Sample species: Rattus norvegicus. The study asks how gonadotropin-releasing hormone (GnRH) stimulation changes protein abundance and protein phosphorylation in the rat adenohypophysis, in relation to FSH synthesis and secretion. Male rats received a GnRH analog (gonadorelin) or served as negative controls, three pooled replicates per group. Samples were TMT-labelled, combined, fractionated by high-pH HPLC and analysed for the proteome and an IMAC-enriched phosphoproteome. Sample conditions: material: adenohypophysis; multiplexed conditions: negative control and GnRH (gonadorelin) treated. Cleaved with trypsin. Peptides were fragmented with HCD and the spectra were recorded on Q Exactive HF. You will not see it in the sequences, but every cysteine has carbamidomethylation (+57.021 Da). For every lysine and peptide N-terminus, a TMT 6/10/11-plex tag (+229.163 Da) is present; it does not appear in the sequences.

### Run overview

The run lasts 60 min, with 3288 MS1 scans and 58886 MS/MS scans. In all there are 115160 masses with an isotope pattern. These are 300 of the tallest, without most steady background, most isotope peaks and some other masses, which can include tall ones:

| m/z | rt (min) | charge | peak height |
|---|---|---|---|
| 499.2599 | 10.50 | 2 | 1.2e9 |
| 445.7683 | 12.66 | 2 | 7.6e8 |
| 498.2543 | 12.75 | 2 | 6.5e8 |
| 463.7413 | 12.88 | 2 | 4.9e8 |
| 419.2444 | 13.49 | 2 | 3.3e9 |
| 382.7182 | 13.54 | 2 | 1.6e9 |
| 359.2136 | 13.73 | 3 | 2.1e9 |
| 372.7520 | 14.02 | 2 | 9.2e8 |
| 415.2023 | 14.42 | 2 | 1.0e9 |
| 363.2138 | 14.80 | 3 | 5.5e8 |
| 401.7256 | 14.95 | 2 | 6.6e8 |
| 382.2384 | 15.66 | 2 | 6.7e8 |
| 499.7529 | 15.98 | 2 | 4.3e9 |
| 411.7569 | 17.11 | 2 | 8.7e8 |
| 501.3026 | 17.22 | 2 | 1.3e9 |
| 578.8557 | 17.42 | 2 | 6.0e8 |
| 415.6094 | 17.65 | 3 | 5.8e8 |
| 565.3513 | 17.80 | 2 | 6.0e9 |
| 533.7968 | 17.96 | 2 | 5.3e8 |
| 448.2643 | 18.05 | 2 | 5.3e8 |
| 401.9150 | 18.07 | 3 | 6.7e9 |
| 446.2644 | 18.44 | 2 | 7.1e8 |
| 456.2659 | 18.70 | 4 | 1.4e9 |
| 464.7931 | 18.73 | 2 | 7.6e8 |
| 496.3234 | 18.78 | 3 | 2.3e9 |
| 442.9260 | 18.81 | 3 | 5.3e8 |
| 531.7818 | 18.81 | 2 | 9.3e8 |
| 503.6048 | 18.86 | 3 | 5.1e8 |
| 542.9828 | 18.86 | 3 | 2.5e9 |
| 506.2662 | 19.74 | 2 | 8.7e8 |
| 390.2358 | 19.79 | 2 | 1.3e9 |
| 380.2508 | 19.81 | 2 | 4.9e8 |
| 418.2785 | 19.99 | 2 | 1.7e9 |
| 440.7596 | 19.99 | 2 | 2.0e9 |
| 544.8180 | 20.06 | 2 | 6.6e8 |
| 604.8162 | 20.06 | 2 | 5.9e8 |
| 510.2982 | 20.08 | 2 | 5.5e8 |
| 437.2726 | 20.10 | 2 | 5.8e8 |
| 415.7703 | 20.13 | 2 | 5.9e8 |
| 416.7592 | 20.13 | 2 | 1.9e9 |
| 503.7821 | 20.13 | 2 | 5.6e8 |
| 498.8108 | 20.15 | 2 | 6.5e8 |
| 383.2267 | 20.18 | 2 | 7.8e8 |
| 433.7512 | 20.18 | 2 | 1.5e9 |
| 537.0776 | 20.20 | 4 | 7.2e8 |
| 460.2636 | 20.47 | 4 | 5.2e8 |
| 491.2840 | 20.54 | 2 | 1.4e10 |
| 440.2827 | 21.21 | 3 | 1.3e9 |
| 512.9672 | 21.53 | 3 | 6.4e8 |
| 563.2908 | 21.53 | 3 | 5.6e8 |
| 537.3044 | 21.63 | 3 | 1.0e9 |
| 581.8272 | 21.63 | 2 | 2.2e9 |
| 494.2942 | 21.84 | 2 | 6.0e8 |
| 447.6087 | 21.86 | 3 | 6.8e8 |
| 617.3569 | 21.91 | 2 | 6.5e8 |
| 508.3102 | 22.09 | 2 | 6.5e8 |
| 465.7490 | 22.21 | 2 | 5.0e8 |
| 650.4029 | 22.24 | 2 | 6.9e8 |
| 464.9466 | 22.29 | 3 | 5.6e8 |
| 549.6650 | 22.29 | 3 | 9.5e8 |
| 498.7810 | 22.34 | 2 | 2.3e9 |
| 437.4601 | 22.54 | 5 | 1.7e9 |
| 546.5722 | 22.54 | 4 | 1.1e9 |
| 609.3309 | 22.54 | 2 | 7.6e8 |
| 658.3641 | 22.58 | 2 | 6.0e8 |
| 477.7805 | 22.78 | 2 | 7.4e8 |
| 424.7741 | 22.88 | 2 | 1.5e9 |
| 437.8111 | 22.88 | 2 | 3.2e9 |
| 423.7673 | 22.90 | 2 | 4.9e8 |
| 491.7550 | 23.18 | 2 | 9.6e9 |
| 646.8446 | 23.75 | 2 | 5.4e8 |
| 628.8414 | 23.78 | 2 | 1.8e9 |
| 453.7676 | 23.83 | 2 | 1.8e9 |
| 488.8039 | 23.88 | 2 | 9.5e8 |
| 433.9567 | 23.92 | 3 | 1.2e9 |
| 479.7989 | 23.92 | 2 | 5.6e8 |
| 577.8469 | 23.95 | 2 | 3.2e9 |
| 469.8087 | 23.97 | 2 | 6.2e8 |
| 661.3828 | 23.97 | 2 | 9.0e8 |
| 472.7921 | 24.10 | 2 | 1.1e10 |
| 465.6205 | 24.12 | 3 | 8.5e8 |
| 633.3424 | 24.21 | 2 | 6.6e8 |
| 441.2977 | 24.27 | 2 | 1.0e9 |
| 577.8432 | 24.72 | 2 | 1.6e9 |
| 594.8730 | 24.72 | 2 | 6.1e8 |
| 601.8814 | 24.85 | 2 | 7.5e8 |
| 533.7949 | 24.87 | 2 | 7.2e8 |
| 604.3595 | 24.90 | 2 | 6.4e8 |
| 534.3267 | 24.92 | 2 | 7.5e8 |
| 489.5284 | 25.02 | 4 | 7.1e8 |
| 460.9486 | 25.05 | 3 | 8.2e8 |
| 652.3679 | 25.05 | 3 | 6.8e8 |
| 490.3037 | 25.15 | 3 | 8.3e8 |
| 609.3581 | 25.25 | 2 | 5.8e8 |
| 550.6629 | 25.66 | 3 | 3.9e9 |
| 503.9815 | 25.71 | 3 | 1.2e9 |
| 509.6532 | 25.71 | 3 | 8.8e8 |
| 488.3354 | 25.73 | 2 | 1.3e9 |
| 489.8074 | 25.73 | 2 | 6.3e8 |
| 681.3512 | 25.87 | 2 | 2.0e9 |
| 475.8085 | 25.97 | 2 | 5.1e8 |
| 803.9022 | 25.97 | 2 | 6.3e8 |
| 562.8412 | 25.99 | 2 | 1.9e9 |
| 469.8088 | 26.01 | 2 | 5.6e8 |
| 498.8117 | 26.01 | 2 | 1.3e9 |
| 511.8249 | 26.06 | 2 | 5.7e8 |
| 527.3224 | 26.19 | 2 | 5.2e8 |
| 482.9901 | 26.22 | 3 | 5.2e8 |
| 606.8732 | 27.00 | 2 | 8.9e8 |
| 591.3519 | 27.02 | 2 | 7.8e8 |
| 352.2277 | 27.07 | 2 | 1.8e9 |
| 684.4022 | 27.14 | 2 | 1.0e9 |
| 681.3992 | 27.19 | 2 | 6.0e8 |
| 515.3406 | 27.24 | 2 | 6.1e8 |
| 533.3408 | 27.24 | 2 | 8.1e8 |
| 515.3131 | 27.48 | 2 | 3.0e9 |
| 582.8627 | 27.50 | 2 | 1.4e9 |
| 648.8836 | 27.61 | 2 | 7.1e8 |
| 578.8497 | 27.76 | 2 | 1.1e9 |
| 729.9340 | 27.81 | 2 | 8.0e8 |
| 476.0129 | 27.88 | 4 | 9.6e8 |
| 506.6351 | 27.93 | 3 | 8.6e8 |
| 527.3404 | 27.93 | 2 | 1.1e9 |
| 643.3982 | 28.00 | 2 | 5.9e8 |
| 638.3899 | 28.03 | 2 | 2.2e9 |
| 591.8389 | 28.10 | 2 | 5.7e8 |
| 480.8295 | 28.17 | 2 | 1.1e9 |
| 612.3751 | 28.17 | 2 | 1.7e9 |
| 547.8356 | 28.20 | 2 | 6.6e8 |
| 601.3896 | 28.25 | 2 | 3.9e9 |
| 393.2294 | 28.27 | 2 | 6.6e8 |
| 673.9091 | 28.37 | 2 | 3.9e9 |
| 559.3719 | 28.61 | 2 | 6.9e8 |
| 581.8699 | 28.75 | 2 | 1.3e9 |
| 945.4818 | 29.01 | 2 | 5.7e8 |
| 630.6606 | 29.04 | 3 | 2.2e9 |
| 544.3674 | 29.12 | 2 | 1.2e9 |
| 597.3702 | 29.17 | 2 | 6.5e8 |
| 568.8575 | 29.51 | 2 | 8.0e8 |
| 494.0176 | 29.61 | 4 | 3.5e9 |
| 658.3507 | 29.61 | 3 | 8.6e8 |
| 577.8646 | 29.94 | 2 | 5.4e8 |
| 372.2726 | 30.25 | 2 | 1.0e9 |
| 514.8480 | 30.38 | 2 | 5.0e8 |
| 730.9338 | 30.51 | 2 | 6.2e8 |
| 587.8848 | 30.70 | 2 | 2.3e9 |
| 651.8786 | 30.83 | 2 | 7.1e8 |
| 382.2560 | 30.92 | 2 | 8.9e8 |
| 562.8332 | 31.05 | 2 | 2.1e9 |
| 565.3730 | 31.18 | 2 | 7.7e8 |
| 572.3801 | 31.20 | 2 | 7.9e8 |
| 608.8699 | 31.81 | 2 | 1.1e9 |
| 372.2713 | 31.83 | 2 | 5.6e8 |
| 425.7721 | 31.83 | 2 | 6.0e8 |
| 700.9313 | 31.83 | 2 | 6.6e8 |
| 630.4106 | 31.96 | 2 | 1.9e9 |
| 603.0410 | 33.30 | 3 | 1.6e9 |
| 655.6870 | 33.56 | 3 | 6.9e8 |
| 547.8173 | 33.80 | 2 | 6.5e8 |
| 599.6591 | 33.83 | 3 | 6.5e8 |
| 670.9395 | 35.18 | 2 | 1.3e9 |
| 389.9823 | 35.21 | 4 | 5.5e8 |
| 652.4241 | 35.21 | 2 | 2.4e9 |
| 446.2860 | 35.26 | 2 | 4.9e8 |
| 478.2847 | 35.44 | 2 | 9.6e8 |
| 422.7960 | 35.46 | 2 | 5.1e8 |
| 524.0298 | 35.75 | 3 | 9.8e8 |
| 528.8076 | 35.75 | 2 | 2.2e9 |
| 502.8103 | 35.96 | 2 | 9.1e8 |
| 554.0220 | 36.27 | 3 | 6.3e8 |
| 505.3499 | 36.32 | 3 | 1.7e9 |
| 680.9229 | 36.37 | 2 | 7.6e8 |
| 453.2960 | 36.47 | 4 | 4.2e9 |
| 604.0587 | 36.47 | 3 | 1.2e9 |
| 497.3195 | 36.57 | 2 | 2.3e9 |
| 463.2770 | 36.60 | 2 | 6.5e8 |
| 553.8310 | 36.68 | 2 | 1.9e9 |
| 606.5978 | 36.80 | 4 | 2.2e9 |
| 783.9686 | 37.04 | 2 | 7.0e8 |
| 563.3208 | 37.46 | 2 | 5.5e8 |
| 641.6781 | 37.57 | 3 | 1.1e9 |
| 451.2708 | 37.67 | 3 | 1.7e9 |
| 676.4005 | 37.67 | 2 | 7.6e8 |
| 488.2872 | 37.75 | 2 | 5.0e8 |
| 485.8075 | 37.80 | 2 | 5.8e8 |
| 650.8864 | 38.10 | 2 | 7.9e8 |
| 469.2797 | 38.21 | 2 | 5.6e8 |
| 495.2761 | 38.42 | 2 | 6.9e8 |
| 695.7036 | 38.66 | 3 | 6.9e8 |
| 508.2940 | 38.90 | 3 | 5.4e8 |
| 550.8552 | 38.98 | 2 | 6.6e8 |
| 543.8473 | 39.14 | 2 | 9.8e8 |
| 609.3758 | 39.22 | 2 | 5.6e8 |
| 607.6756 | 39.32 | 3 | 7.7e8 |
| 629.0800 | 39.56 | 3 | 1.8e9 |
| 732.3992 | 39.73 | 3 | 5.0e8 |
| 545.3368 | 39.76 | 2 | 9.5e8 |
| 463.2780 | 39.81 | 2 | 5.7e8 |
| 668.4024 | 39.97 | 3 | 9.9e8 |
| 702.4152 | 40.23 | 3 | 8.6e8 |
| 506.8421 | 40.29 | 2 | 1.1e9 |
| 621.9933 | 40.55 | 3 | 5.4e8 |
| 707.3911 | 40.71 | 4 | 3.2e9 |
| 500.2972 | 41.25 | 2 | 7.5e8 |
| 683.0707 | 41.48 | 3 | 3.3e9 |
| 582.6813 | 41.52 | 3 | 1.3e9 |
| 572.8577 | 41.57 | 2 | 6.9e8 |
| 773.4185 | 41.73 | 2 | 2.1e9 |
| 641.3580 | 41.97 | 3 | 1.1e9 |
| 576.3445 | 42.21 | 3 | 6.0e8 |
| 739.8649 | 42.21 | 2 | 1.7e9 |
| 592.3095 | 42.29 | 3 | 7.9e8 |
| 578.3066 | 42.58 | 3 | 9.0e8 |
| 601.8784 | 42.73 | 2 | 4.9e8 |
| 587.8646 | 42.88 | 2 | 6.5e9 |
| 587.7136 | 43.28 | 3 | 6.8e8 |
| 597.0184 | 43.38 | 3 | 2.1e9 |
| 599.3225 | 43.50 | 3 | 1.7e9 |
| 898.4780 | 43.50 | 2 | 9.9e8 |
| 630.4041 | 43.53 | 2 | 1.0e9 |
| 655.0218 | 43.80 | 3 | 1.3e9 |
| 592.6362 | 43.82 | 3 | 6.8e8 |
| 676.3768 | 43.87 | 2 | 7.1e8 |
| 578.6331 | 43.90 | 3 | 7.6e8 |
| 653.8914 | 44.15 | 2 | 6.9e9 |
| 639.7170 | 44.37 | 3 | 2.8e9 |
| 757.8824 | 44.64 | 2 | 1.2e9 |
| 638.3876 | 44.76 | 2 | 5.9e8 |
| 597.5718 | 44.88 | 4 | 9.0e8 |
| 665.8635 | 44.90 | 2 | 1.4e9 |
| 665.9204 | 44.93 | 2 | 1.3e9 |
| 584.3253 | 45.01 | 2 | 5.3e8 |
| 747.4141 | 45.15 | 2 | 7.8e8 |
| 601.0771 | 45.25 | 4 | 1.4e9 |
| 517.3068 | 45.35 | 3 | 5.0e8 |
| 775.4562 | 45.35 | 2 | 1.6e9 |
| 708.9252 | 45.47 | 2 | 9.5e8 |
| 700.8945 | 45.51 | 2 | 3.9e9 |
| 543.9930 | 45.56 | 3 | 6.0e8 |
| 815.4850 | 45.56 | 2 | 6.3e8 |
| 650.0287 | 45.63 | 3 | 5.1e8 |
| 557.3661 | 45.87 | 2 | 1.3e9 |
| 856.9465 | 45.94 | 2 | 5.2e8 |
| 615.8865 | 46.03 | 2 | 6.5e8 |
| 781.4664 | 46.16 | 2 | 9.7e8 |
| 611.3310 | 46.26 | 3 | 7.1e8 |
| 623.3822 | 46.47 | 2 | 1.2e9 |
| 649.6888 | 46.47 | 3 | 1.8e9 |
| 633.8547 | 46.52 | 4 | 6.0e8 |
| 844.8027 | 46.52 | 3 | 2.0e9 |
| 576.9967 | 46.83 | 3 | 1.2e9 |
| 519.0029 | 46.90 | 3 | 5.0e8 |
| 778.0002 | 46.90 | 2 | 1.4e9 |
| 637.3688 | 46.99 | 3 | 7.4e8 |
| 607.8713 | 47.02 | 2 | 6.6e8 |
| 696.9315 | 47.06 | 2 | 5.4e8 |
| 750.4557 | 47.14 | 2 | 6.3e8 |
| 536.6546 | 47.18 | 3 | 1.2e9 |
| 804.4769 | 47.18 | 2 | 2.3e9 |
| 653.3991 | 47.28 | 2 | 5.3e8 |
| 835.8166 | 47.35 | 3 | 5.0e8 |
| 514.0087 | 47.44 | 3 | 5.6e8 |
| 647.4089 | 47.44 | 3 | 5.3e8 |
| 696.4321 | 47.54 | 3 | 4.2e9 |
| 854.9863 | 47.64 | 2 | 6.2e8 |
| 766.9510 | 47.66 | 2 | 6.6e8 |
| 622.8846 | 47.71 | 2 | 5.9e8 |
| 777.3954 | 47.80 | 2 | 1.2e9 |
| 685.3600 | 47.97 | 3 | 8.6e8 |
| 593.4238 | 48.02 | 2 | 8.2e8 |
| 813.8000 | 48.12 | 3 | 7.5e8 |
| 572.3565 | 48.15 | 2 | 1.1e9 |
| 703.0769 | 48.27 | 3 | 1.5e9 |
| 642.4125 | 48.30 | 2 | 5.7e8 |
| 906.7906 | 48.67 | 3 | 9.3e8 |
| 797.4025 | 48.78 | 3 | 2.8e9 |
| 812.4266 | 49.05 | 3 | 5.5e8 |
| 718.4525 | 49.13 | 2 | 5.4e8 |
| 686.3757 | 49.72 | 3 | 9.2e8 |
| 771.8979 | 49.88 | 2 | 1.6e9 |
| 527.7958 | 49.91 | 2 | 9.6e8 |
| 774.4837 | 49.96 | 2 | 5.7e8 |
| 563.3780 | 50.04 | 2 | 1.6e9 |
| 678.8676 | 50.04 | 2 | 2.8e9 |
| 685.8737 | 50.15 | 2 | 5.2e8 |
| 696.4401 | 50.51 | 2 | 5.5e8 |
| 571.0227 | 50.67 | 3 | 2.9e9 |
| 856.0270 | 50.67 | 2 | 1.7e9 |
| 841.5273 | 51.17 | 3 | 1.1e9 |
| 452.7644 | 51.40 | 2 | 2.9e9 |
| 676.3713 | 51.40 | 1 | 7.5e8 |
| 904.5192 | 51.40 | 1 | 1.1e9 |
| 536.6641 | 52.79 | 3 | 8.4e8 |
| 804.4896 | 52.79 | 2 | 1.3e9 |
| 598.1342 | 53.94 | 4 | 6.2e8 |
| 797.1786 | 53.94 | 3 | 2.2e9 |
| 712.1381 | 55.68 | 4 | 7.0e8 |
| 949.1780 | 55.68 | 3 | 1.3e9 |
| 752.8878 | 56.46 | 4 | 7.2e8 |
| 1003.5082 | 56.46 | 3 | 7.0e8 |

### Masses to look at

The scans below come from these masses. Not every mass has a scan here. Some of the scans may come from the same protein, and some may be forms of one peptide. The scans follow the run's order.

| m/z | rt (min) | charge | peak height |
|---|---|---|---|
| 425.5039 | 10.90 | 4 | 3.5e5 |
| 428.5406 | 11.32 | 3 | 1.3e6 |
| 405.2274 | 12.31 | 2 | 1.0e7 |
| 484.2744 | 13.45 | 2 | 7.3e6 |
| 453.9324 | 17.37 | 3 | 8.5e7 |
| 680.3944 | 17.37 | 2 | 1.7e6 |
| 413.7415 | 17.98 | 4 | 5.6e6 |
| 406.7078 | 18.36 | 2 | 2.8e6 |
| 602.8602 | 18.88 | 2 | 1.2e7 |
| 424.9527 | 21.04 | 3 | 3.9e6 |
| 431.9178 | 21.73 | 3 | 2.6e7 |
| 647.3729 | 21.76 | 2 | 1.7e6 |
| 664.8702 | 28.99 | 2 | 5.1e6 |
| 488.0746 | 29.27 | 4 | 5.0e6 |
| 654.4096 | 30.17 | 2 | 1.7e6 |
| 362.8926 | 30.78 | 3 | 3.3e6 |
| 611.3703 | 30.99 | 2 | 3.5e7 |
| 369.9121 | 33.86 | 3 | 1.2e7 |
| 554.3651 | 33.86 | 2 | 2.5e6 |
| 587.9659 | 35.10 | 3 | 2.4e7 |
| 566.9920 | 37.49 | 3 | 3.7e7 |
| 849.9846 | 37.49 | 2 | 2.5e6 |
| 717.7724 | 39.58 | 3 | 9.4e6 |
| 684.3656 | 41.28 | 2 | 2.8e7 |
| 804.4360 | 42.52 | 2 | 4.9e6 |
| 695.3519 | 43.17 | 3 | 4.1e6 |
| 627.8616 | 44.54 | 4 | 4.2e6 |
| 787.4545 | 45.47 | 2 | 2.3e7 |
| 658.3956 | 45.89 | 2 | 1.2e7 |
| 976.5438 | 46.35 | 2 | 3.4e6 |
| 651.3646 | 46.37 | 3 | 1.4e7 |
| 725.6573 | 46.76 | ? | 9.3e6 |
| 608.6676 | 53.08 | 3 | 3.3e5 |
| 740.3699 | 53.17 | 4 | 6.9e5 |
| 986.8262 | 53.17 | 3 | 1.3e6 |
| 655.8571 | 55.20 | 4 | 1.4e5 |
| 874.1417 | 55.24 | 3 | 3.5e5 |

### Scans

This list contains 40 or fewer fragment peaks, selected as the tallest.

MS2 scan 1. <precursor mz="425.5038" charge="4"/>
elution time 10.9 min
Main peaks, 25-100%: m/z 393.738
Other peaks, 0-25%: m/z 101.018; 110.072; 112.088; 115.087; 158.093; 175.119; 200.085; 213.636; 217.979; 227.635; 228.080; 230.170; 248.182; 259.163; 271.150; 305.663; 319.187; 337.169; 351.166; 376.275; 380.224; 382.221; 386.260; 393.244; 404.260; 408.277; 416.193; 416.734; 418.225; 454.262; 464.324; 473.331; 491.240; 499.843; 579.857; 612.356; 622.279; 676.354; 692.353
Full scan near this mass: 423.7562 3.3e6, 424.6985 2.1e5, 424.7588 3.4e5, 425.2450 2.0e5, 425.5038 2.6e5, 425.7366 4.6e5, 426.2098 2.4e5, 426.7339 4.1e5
Fragment assignments:
110.072: immonium H
227.635: b2^2
230.170: whole tag
271.150: b3^2
351.166: b4^2
376.275: y1
454.262: b2
464.324: y4^2
473.331: y2
499.843: y5^2
579.857: y6^2
Top candidate: SHSCAPKPK
Match probability: 0.99

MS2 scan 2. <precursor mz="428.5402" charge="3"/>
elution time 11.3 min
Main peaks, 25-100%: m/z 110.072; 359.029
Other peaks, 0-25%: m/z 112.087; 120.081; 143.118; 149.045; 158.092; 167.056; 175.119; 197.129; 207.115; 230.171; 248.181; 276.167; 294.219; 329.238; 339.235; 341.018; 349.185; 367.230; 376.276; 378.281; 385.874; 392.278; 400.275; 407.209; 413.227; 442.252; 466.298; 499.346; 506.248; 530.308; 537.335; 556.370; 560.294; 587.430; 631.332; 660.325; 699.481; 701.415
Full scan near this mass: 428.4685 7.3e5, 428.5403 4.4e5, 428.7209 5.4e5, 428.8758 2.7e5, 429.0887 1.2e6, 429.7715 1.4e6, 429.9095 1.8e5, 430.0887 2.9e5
Fragment assignments:
110.072: immonium H
112.087: immonium R-NH3
120.081: immonium F
158.092: y1-NH3
175.119: y1
207.115: y3^2
230.171: whole tag
276.167: y2
407.209: precursor-CH4SO^3
413.227: y3
442.252: b2-CH4SO
506.248: b2
560.294: y4
631.332: y5
660.325: b4-CH4SO
Top candidate: M(+15.99)EM(+15.99)AFHTR
Match probability: 0.99

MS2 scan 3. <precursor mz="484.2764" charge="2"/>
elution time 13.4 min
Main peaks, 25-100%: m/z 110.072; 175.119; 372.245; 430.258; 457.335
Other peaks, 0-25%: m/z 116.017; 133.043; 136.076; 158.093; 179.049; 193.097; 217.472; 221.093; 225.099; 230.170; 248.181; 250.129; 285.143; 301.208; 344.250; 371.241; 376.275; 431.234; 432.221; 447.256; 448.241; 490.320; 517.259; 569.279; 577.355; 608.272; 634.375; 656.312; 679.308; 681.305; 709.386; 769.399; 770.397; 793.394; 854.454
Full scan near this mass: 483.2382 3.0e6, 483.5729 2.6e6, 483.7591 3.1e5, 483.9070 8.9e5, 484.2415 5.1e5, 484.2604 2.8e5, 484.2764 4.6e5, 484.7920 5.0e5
Fragment assignments: no ion series assigned
Top candidate: none found

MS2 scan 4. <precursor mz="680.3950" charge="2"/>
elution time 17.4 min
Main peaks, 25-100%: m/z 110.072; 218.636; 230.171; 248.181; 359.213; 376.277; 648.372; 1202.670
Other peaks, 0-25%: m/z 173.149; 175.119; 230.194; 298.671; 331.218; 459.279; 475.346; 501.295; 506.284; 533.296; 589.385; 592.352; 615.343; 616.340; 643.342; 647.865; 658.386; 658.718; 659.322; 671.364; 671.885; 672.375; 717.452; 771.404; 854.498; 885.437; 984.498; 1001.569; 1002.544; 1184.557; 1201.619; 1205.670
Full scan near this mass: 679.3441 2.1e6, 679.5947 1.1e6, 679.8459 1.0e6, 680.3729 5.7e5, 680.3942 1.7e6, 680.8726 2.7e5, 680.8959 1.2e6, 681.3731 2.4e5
Fragment assignments:
110.072: immonium H
230.171: whole tag
331.218: a1
359.213: b1
376.277: y1
475.346: y2
501.295: y6^2
506.284: b2
589.385: y3
615.343: a3
643.342: b3
671.885: precursor-NH3^2
717.452: y4
771.404: b4
854.498: y5
885.437: b5
984.498: b6
1001.569: y6
Top candidate: EFHQNVK
Match probability: 0.99

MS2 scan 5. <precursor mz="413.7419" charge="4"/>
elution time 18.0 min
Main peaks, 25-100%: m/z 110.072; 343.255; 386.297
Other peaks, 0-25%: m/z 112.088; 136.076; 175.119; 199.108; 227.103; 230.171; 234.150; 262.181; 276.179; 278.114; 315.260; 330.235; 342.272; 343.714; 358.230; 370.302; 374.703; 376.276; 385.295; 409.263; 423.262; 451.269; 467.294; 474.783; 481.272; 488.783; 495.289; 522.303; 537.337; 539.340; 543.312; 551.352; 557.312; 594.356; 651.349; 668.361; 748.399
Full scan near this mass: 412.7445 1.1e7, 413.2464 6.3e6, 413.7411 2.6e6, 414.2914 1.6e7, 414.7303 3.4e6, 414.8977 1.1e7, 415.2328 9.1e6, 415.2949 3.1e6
Fragment assignments:
110.072: immonium H
136.076: immonium Y
230.171: whole tag
376.276: y1
423.262: b3^2
488.783: b4^2
539.340: y2
557.312: b5^2
Top candidate: KEEMHYK
Match probability: 0.95

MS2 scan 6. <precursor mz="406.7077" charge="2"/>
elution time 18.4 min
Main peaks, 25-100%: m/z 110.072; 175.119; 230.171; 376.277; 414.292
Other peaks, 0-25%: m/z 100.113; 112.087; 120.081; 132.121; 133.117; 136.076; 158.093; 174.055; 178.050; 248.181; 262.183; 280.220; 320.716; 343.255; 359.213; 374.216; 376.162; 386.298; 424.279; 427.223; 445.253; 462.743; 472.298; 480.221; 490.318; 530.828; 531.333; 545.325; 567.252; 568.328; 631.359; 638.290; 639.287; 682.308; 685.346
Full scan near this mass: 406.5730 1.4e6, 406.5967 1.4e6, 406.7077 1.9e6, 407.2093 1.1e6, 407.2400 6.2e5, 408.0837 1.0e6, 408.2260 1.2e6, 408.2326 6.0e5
Fragment assignments: no ion series assigned
Top candidate: none found

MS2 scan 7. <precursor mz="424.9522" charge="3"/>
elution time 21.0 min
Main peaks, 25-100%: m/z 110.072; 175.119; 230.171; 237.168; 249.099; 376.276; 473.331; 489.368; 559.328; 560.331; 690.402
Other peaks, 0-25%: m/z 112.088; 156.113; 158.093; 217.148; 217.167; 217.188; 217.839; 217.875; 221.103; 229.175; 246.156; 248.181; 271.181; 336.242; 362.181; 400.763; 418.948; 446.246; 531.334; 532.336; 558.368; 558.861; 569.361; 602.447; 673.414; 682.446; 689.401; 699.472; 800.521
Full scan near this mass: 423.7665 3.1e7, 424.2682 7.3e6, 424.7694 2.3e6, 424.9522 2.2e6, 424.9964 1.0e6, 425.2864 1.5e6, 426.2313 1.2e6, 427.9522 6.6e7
Fragment assignments: no ion series assigned
Top candidate: unassigned

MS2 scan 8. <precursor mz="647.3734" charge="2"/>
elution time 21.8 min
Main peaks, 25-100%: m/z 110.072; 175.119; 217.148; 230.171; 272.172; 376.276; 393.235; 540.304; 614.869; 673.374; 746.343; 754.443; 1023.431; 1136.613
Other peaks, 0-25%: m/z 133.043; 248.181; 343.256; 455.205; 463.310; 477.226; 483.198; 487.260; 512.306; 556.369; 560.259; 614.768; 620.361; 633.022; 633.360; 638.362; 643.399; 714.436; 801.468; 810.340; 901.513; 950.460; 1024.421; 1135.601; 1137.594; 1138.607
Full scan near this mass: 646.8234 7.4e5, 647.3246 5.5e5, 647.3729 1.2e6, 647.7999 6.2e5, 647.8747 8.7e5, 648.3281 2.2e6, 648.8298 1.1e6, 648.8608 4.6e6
Fragment assignments:
110.072: immonium H
230.171: whole tag
376.276: y1
393.235: b1
463.310: y2
512.306: a2
540.304: b2
638.362: precursor-H2O^2
754.443: y5
901.513: y6
Top candidate: YFPGHSK
Match probability: 0.98

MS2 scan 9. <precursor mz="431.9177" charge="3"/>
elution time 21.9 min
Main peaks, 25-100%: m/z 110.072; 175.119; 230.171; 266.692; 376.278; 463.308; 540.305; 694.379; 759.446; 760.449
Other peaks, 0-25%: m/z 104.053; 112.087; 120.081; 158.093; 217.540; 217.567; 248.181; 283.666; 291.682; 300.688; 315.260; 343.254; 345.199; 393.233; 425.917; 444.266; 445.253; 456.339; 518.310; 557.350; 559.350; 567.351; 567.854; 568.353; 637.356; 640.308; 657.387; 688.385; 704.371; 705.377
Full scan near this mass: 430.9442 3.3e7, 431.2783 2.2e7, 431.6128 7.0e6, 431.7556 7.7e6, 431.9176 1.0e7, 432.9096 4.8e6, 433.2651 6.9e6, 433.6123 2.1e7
Same neutral mass as scan 8, at another charge and at about the same time. Recurring here: that scan's b1, b2, y1 and y2.
Fragment assignments:
110.072: immonium H
120.081: immonium F
230.171: whole tag
291.682: y3-H2O^2
300.688: y3^2
376.278: y1
393.233: b1
425.917: precursor-H2O^3
463.308: y2
540.305: b2
637.356: b3
657.387: y4
694.379: b4
Top candidate: YFPGHSK
Match probability: 0.99

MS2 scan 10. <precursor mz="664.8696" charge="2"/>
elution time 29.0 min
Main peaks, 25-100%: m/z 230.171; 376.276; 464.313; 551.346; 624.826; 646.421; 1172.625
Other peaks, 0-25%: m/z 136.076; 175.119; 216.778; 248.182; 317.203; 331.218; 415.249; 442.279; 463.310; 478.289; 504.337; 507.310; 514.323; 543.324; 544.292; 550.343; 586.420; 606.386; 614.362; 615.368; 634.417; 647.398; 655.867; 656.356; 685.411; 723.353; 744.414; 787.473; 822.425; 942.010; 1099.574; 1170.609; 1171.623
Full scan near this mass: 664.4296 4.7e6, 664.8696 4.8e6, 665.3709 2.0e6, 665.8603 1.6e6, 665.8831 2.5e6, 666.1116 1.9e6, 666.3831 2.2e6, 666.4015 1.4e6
Fragment assignments:
136.076: immonium Y
230.171: whole tag
317.203: b1
376.276: y1
606.386: y3
655.867: precursor-H2O^2
656.356: precursor-NH3^2
723.353: b4
822.425: b5
Top candidate: SYQDVMK
Match probability: 0.98

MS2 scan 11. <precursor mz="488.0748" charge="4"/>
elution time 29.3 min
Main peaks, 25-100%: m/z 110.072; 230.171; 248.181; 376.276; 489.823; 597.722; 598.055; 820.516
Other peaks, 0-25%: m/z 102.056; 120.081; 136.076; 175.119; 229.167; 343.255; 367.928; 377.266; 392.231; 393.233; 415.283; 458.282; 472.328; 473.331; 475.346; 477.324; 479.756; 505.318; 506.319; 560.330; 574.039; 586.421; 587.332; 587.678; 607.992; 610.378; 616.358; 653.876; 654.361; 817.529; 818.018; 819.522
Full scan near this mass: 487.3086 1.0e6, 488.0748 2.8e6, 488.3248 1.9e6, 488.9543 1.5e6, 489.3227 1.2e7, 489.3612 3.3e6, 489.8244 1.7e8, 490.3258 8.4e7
Fragment assignments:
120.081: immonium F
230.171: whole tag
376.276: y1
377.266: b4^3
506.319: y2-NH3
610.378: y3
820.516: y5
Top candidate: KNAKPLSFK
Match probability: 0.90

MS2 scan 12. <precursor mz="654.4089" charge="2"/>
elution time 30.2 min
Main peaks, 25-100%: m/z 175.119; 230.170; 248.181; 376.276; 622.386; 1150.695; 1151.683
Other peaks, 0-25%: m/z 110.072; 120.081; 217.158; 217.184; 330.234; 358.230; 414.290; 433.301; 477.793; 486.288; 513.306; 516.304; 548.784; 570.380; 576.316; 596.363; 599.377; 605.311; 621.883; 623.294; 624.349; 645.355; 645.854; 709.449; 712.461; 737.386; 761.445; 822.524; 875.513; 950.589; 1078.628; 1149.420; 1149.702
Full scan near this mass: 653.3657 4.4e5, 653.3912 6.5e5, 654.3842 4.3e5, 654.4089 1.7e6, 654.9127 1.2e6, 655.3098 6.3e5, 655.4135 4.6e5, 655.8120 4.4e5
Fragment assignments:
230.170: whole tag
330.234: a1
358.230: b1
376.276: y1
433.301: y2
486.288: b2
596.363: y3
599.377: b3
709.449: y4
712.461: b4
822.524: y5
875.513: b5
950.589: y6
Top candidate: QQIIYGK
Match probability: 0.99

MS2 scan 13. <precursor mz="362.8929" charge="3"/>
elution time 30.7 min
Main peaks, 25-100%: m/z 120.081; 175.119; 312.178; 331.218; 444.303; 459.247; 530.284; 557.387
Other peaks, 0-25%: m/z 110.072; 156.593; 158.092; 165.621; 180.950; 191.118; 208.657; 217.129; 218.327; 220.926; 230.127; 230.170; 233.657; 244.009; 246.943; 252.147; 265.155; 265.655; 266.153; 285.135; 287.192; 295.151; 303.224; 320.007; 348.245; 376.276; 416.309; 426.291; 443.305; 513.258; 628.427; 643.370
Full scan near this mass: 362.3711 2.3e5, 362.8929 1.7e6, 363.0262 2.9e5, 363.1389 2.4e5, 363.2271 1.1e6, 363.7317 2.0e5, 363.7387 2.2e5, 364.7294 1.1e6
Fragment assignments:
110.072: immonium H
120.081: immonium F
156.593: y2^2
158.092: y1-NH3
175.119: y1
230.127: y3^2
230.170: whole tag
285.135: int. FH
295.151: y2-NH3
303.224: a1
312.178: y2
331.218: b1
416.309: a2
426.291: b2-H2O
444.303: b2
459.247: y3
513.258: y4-NH3
530.284: y4
557.387: b3
628.427: b4
643.370: y5
Top candidate: TILAFHR
Match probability: 0.99

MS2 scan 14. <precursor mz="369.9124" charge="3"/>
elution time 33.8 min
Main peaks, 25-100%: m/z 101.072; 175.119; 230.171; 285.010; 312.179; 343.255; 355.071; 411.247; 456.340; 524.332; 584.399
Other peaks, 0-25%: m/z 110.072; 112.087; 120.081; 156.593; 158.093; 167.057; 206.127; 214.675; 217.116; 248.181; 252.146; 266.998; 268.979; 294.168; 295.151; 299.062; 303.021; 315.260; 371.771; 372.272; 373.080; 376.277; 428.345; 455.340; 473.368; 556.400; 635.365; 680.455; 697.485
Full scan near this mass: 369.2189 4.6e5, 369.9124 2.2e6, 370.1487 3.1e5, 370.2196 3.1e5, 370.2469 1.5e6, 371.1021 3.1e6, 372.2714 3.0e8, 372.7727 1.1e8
Fragment assignments:
101.072: immonium Q
110.072: immonium H
112.087: immonium R-NH3
156.593: y2^2
158.093: y1-NH3
175.119: y1
206.127: y3^2
230.171: whole tag
294.168: y2-H2O
295.151: y2-NH3
312.179: y2
315.260: a1
343.255: b1
411.247: y3
428.345: a2
456.340: b2
524.332: y4
556.400: a3
584.399: b3
635.365: y5-NH3
680.455: b4-NH3
697.485: b4
Top candidate: IIQLVHR
Match probability: 0.99

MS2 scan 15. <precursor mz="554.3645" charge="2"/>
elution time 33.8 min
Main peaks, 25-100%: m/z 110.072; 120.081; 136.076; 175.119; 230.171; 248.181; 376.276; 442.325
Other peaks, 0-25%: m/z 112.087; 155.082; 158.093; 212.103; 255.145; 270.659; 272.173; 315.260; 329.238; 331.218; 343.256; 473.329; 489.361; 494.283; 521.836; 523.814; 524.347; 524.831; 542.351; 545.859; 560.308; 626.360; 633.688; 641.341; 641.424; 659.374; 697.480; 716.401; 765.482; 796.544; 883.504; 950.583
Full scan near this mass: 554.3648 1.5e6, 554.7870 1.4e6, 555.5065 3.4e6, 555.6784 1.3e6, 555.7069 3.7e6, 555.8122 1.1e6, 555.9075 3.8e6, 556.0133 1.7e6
The same neutral mass as scan 14, at another charge and at about the same time. Shared peaks include scan 14's b1, b4 and y1.
Fragment assignments:
110.072: immonium H
112.087: immonium R-NH3
158.093: y1-NH3
175.119: y1
230.171: whole tag
315.260: a1
343.256: b1
545.859: precursor-NH3^2
697.480: b4
765.482: y6
796.544: b5
Top candidate: IIQLVHR
Match probability: 0.95

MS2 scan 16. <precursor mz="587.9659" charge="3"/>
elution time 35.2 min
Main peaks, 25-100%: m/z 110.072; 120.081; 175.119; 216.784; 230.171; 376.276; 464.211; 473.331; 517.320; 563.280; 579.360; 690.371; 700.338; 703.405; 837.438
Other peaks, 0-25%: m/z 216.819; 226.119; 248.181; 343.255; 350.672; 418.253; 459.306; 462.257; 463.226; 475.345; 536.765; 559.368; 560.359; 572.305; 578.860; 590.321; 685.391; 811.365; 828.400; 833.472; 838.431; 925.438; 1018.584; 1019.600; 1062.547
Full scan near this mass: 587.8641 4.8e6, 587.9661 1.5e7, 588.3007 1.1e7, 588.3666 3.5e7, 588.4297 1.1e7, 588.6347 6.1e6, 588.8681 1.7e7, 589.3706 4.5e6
Fragment assignments:
110.072: immonium H
120.081: immonium F
175.119: y1
226.119: int. PQ
230.171: whole tag
350.672: y6^2
462.257: b2
463.226: y8^2
464.211: y4
536.765: y9^2
563.280: y5
690.371: b4
700.338: y6
811.365: y7-NH3
828.400: y7
837.438: b5
925.438: y8
1062.547: b7
Top candidate: TMLDFPQHVSSDR
Match probability: 0.99

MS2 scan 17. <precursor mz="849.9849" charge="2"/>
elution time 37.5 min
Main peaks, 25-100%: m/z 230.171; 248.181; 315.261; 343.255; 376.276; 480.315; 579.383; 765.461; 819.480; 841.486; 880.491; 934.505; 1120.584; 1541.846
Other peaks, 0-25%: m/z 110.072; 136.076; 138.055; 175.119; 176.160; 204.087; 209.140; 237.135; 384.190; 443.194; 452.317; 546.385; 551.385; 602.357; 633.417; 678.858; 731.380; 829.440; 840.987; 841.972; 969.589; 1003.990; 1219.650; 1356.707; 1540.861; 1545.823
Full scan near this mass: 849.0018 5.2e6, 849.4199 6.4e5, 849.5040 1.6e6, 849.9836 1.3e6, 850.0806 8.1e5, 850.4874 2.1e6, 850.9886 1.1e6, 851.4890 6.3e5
Fragment assignments:
110.072: immonium H
209.140: int. HV-CO
230.171: whole tag
237.135: int. HV
315.261: a1
343.255: b1
376.276: y1
452.317: a2
480.315: b2
546.385: y3
551.385: a3
579.383: b3
633.417: y4
678.858: y10^2
765.461: b4
819.480: y6
840.987: precursor-H2O^2
841.486: precursor-H2O^2 isotope
880.491: b5
934.505: y7
1120.584: y8
1219.650: y9
1356.707: y10
Top candidate: IHVWN(+0.98)GESGIK
Match probability: 0.99

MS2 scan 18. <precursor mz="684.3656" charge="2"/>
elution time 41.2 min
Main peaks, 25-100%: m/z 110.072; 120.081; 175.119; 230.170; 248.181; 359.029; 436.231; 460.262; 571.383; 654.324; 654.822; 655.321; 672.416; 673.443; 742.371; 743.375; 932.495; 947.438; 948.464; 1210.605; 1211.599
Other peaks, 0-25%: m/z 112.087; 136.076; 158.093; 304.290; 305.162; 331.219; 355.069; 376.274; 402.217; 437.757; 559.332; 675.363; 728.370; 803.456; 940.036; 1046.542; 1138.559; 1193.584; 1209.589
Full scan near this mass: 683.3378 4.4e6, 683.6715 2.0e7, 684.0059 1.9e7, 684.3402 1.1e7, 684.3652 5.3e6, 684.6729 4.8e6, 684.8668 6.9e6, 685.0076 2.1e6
Fragment assignments:
112.087: immonium R-NH3
120.081: immonium F
158.093: y1-NH3
175.119: y1
230.170: whole tag
305.162: y2-NH3
331.219: b1
436.231: y3
460.262: b2
559.332: b3
672.416: b4
675.363: precursor-H2O^2
803.456: b5
932.495: b6
1046.542: b7
Top candidate: TEVLMENFR
Match probability: 0.99

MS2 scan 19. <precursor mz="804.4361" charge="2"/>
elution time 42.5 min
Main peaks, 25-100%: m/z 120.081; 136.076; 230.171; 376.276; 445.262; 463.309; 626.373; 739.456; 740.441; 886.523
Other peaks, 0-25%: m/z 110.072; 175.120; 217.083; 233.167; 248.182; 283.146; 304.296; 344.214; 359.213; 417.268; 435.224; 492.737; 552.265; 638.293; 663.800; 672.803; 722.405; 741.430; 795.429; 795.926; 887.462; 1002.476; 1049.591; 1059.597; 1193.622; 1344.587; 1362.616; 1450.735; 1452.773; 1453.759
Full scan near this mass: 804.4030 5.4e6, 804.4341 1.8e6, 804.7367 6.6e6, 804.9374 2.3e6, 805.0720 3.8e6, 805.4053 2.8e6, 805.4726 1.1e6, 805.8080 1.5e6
Fragment assignments:
120.081: immonium F
175.120: y1
230.171: whole tag
359.213: b1
795.429: precursor-H2O^2
795.926: precursor-NH3^2
1059.597: b7
Top candidate: EFNNLLVTGTDR
Match probability: 0.90
Looks chimeric with: NTPPTM(+15.99)DTDGSYFLYSK/3 at m/z 804.40, with y1 376.276, b2 445.262, y2 463.309, y3 626.373, y4 739.456, y5 886.523, b7 1002.476, y6 1049.591

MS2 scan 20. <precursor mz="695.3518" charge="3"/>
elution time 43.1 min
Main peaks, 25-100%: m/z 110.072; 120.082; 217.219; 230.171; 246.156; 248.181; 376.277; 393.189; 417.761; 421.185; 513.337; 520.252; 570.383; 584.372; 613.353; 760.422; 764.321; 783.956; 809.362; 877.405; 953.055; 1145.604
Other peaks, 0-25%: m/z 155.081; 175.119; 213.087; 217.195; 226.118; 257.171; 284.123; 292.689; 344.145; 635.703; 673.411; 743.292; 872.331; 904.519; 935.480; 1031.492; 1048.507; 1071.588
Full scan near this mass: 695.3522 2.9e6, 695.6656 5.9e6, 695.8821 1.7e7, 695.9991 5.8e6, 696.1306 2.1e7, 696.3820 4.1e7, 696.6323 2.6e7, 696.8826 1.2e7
Fragment assignments:
175.119: y1
230.171: whole tag
584.372: b4-H2O
673.411: b5
809.362: y6
877.405: y15^2
935.480: b7
Top candidate: TLASAM(+15.99)DIQVPYNMER
Match probability: 0.90

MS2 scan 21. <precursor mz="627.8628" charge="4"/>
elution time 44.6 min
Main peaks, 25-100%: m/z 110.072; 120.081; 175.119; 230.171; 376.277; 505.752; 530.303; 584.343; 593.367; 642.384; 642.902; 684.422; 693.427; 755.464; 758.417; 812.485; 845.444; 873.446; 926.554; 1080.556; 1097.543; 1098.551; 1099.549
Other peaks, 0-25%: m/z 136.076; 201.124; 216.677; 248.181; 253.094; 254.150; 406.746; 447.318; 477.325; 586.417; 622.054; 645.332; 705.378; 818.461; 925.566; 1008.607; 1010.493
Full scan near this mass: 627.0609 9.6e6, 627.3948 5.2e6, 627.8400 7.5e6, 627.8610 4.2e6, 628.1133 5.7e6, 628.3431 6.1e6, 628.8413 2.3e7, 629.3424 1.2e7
Fragment assignments:
110.072: immonium H
175.119: y1
201.124: int. VT
230.171: whole tag
253.094: int. HD
505.752: y9^2
530.303: y5
584.343: b11^3
593.367: b6^2
642.902: b7^2
645.332: y6
684.422: b8-H2O^2
693.427: b8^2
758.417: y7
873.446: y8
1010.493: y9
Top candidate: KEIIQDVTLHDLDVANAR
Match probability: 0.99

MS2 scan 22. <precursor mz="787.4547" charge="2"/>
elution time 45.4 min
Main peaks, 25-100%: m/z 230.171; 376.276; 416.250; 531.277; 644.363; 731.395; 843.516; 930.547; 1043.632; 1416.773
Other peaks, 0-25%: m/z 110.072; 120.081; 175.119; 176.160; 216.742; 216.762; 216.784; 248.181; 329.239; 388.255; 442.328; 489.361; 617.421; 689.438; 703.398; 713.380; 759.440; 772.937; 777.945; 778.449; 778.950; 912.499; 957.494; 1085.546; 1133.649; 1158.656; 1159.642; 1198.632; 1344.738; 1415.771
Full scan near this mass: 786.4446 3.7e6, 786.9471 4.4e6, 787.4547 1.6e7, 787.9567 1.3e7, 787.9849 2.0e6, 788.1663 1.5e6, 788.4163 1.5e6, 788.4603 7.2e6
Fragment assignments:
230.171: whole tag
376.276: y1
388.255: a1
416.250: b1
489.361: y2
531.277: b2
617.421: y3
644.363: b3
703.398: a4
713.380: b4-H2O
731.395: b4
778.449: precursor-H2O^2
778.950: precursor-H2O^2 isotope
843.516: y5
930.547: y6
957.494: b6
1043.632: y7
1085.546: b7
1158.656: y8
1198.632: b8
Top candidate: WDLSPEQIK
Match probability: 0.99

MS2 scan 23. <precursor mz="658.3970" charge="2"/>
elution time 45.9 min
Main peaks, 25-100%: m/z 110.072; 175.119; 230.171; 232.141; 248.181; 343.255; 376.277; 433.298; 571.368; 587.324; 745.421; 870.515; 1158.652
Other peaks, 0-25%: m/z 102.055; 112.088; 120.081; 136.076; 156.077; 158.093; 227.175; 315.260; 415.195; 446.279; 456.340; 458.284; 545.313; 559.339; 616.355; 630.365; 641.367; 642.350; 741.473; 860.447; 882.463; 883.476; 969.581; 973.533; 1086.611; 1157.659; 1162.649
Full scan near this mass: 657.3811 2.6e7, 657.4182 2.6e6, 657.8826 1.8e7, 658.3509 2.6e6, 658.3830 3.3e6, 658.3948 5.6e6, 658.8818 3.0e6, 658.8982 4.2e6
Fragment assignments:
102.055: immonium E
112.088: immonium R-NH3
158.093: y1-NH3
175.119: y1
230.171: whole tag
315.260: a1
343.255: b1
456.340: b2
571.368: b3
741.473: b5
745.421: y7
860.447: y8
870.515: b6
969.581: b7
973.533: y9
Top candidate: LLDGLEVTAR
Match probability: 0.99

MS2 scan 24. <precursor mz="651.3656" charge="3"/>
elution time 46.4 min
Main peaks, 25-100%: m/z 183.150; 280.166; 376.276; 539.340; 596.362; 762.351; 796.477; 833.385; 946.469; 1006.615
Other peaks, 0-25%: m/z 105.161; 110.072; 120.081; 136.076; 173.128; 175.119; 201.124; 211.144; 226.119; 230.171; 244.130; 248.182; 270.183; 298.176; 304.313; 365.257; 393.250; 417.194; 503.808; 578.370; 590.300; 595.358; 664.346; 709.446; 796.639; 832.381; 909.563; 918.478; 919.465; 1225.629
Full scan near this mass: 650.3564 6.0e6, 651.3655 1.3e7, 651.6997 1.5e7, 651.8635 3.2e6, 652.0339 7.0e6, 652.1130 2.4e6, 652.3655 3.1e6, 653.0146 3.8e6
Fragment assignments:
136.076: immonium Y
173.128: int. LS-CO
183.150: int. LP-CO
201.124: int. LS
211.144: int. LP
230.171: whole tag
280.166: int. PLS-H2O
298.176: int. PLS
376.276: y1
503.808: y7^2
539.340: y2
590.300: b4
596.362: y3
709.446: y4
762.351: b6
796.477: y5
833.385: b7
909.563: y6
918.478: a8
946.469: b8
1006.615: y7
1225.629: b11-H2O
Top candidate: STGDGDALPLSLGYK
Match probability: 0.99

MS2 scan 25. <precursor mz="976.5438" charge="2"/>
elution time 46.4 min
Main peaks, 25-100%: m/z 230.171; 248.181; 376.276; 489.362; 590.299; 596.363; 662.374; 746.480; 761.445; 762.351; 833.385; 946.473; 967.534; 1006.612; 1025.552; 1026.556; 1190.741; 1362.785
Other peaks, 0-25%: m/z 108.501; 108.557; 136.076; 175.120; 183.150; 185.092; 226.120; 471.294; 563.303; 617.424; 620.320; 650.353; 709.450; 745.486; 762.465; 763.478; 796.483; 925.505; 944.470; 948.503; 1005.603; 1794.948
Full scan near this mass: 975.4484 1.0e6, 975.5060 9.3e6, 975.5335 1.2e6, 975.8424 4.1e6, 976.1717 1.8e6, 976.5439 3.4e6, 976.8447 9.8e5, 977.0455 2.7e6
The same neutral mass as scan 24, in a different charge state and at about the same time. Shared peaks include that scan's b6, b7, b8, y1, y3, y4, y5 and y7.
Fragment assignments:
136.076: immonium Y
230.171: whole tag
376.276: y1
590.299: b4
596.363: y3
709.450: y4
762.351: b6
796.483: y5
833.385: b7
946.473: b8
967.534: precursor-H2O^2
1006.612: y7
1190.741: y9
1362.785: y11
Top candidate: STGDGDALPLSLGYK
Match probability: 0.99

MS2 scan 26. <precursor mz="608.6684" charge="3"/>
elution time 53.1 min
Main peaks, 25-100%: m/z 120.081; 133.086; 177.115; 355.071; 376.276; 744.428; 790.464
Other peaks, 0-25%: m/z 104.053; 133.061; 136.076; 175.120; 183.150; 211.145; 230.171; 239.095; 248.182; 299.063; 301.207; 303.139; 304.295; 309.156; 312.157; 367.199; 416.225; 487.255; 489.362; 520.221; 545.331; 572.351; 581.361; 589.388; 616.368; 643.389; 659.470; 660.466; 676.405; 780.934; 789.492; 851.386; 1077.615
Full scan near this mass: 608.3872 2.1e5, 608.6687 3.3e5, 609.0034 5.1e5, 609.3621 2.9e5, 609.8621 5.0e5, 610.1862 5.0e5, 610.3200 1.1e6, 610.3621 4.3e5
Fragment assignments:
120.081: immonium F
175.120: y1
230.171: whole tag
487.255: y4-H2O
676.405: b3
789.492: b4
851.386: y8
Top candidate: IFWLLAGSDSQTTR
Match probability: 0.90

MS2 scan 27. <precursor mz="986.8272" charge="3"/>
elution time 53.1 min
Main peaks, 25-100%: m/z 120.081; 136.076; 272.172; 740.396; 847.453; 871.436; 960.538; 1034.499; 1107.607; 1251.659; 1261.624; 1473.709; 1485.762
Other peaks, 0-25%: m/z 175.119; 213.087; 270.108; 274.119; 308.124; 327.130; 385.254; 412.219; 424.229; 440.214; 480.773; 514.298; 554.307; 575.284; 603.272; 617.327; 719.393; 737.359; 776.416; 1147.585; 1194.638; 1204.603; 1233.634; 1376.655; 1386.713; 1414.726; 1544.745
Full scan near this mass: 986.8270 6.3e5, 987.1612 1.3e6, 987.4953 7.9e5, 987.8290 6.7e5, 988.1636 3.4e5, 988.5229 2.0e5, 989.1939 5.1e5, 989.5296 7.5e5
Fragment assignments:
120.081: immonium F
136.076: immonium Y
175.119: y1
213.087: int. PD
270.108: int. PDG
272.172: y2
308.124: int. SGY
327.130: int. PDGG
385.254: y3
440.214: int. PDGGL
514.298: y4
719.393: b4
737.359: y13^2
740.396: y6
776.416: b5
847.453: b6
871.436: y7
960.538: b7
1034.499: y8
1107.607: b8
1147.585: y9
1194.638: b9
1204.603: y10
1251.659: b10
1261.624: y11
1376.655: y12
1414.726: b11
1473.709: y13
1485.762: b12
1544.745: y14
Top candidate: VNFEGALFSGYAPDGGLYMPEELPR
Match probability: 0.99

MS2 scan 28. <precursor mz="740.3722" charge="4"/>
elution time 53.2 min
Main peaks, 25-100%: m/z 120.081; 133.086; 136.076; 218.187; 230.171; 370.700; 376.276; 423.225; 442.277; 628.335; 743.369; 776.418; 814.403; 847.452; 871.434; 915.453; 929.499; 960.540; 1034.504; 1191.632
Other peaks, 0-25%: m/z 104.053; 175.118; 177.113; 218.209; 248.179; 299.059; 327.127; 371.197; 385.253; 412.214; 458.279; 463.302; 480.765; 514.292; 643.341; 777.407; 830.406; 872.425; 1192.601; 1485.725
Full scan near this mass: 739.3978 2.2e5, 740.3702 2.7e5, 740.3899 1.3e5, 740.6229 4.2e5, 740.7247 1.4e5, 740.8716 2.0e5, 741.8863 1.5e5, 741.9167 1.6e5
Same neutral mass as scan 27, in a different charge state and at about the same time. Shared peaks include that scan's b5, b6, b7, y1, y3, y4, y7 and y8.
Fragment assignments:
104.053: immonium M
120.081: immonium F
136.076: immonium Y
175.118: y1
230.171: whole tag
327.127: int. PDGG
370.700: y6^2
385.253: y3
514.292: y4
643.341: y5
776.418: b5
847.452: b6
871.434: y7
960.540: b7
1034.504: y8
Top candidate: VNFEGALFSGYAPDGGLYMPEELPR
Match probability: 0.90

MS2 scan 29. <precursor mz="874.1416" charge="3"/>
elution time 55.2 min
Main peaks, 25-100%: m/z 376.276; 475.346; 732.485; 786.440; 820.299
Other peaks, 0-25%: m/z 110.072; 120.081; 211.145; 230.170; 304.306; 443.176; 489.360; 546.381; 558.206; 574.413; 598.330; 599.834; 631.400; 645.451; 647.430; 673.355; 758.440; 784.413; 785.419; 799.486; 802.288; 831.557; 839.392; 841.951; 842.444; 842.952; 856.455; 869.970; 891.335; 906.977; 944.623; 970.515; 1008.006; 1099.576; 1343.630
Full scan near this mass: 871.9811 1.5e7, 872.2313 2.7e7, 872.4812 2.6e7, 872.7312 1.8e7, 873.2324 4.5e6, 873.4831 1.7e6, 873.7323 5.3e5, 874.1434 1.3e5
Fragment assignments:
120.081: immonium F
211.145: int. LP
230.170: whole tag
376.276: y1
443.176: int. PSEE
475.346: y2
558.206: int. PSEED
574.413: y3
645.451: y4
673.355: b5
732.485: y5
758.440: a6
786.440: b6
831.557: y6
944.623: y7
970.515: b8
1099.576: b9
1343.630: b11
Top candidate: GPAM(+15.99)ALPSEEDFDALVSAVVK
Match probability: 0.99

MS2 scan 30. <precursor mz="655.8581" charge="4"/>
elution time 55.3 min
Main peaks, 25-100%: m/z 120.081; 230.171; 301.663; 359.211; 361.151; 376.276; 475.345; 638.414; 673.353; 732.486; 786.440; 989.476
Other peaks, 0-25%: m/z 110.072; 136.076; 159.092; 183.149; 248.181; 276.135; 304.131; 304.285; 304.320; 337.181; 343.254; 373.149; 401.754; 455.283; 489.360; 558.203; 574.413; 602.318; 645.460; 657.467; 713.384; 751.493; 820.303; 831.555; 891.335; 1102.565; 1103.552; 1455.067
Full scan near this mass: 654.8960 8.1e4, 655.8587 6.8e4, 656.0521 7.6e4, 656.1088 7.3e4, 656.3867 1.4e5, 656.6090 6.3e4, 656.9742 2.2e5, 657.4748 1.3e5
Same neutral mass as scan 29, in a different charge state and at about the same time. The peaks in common include that scan's b5, b6, y1, y2, y3, y4, y5 and y6.
Fragment assignments:
120.081: immonium F
230.171: whole tag
376.276: y1
455.283: b3
475.345: y2
558.203: int. PSEED
574.413: y3
602.318: b4
645.460: y4
673.353: b5
732.486: y5
786.440: b6
831.555: y6
Top candidate: GPAM(+15.99)ALPSEEDFDALVSAVVK
Match probability: 0.99

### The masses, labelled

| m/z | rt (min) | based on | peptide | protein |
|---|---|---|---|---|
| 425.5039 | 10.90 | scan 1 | SHSCAPKPK | Ighmbp2 |
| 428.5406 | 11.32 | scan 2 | M(+15.99)EM(+15.99)AFHTR | Nln |
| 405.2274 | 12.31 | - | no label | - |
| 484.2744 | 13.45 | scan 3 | no label | - |
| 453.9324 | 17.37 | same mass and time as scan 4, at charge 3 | EFHQNVK | Chordc1 |
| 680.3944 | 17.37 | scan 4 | EFHQNVK | Chordc1 |
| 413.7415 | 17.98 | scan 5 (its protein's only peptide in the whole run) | KEEMHYK | Pcif1 (rests on one peptide) |
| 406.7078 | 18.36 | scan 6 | no label | - |
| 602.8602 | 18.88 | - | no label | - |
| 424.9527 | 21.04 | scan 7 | no label | - |
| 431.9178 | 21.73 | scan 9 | YFPGHSK | Wdr82 |
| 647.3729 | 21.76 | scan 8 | YFPGHSK | Wdr82 |
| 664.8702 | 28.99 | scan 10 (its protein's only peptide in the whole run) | SYQDVMK | Spire1 (rests on one peptide) |
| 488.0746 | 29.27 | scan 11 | KNAKPLSFK | Fkbp3 |
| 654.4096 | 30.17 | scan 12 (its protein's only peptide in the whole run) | QQIIYGK | Gdf11 (rests on one peptide) |
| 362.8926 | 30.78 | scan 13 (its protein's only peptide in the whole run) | TILAFHR | Cog8 (rests on one peptide) |
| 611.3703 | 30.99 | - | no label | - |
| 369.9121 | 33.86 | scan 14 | IIQLVHR | Mvd |
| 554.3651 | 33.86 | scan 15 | IIQLVHR | Mvd |
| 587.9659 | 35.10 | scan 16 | TMLDFPQHVSSDR | Nln |
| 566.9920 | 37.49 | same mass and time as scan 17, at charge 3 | IHVWN(+0.98)GESGIK | Wdr82 |
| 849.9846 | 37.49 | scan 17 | IHVWN(+0.98)GESGIK | Wdr82 |
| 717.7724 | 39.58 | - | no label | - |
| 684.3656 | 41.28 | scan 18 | TEVLMENFR | Ruvbl1 |
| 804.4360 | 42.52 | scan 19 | EFNNLLVTGTDR | Ppfia1 |
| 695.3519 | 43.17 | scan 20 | TLASAM(+15.99)DIQVPYNMER | Thnsl2 |
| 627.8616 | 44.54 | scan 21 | KEIIQDVTLHDLDVANAR | Ruvbl1 |
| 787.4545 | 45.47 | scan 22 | WDLSPEQIK | Nln |
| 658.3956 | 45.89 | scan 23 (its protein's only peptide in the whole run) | LLDGLEVTAR | Strip1 (rests on one peptide) |
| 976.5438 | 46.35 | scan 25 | STGDGDALPLSLGYK | Mvd |
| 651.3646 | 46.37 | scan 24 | STGDGDALPLSLGYK | Mvd |
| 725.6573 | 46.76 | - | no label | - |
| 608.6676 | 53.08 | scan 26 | IFWLLAGSDSQTTR | Thnsl2 |
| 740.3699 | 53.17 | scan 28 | VNFEGALFSGYAPDGGLYMPEELPR | Thnsl2 |
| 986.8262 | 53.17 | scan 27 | VNFEGALFSGYAPDGGLYMPEELPR | Thnsl2 |
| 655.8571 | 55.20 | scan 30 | GPAM(+15.99)ALPSEEDFDALVSAVVK | Ighmbp2 |
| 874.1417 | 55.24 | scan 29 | GPAM(+15.99)ALPSEEDFDALVSAVVK | Ighmbp2 |

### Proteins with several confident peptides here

- Scans 1, 29 and 30: 2 peptides of DNA-binding protein SMUBP-2 (Ighmbp2, Q9EQN5). These scans cover residues 657-665 and 865-885 of its 988 residues.
- Scans 2, 16 and 22: 3 peptides of Neurolysin, mitochondrial (Nln, P42676). These scans cover residues 50-58, 104-116 and 264-271 of its 704 residues.
- Scans 8, 9 and 17: 2 peptides of WD repeat-containing protein 82 (Wdr82, M0R565). These scans cover residues 102-108 and 263-273 of its 314 residues.
- Scans 14, 15, 24 and 25: 2 peptides of Diphosphomevalonate decarboxylase (Mvd, Q62967). These scans cover residues 96-110 and 285-291 of its 401 residues.
- Scans 18 and 21: 2 peptides of RuvB-like 1 (Ruvbl1, P60123). These scans cover residues 109-117 and 232-249 of its 456 residues.
- Scans 20, 26, 27 and 28: 3 peptides of Threonine synthase-like 2 (Thnsl2, Q5M7T9). These scans cover residues 13-37 and 309-338 of its 485 residues.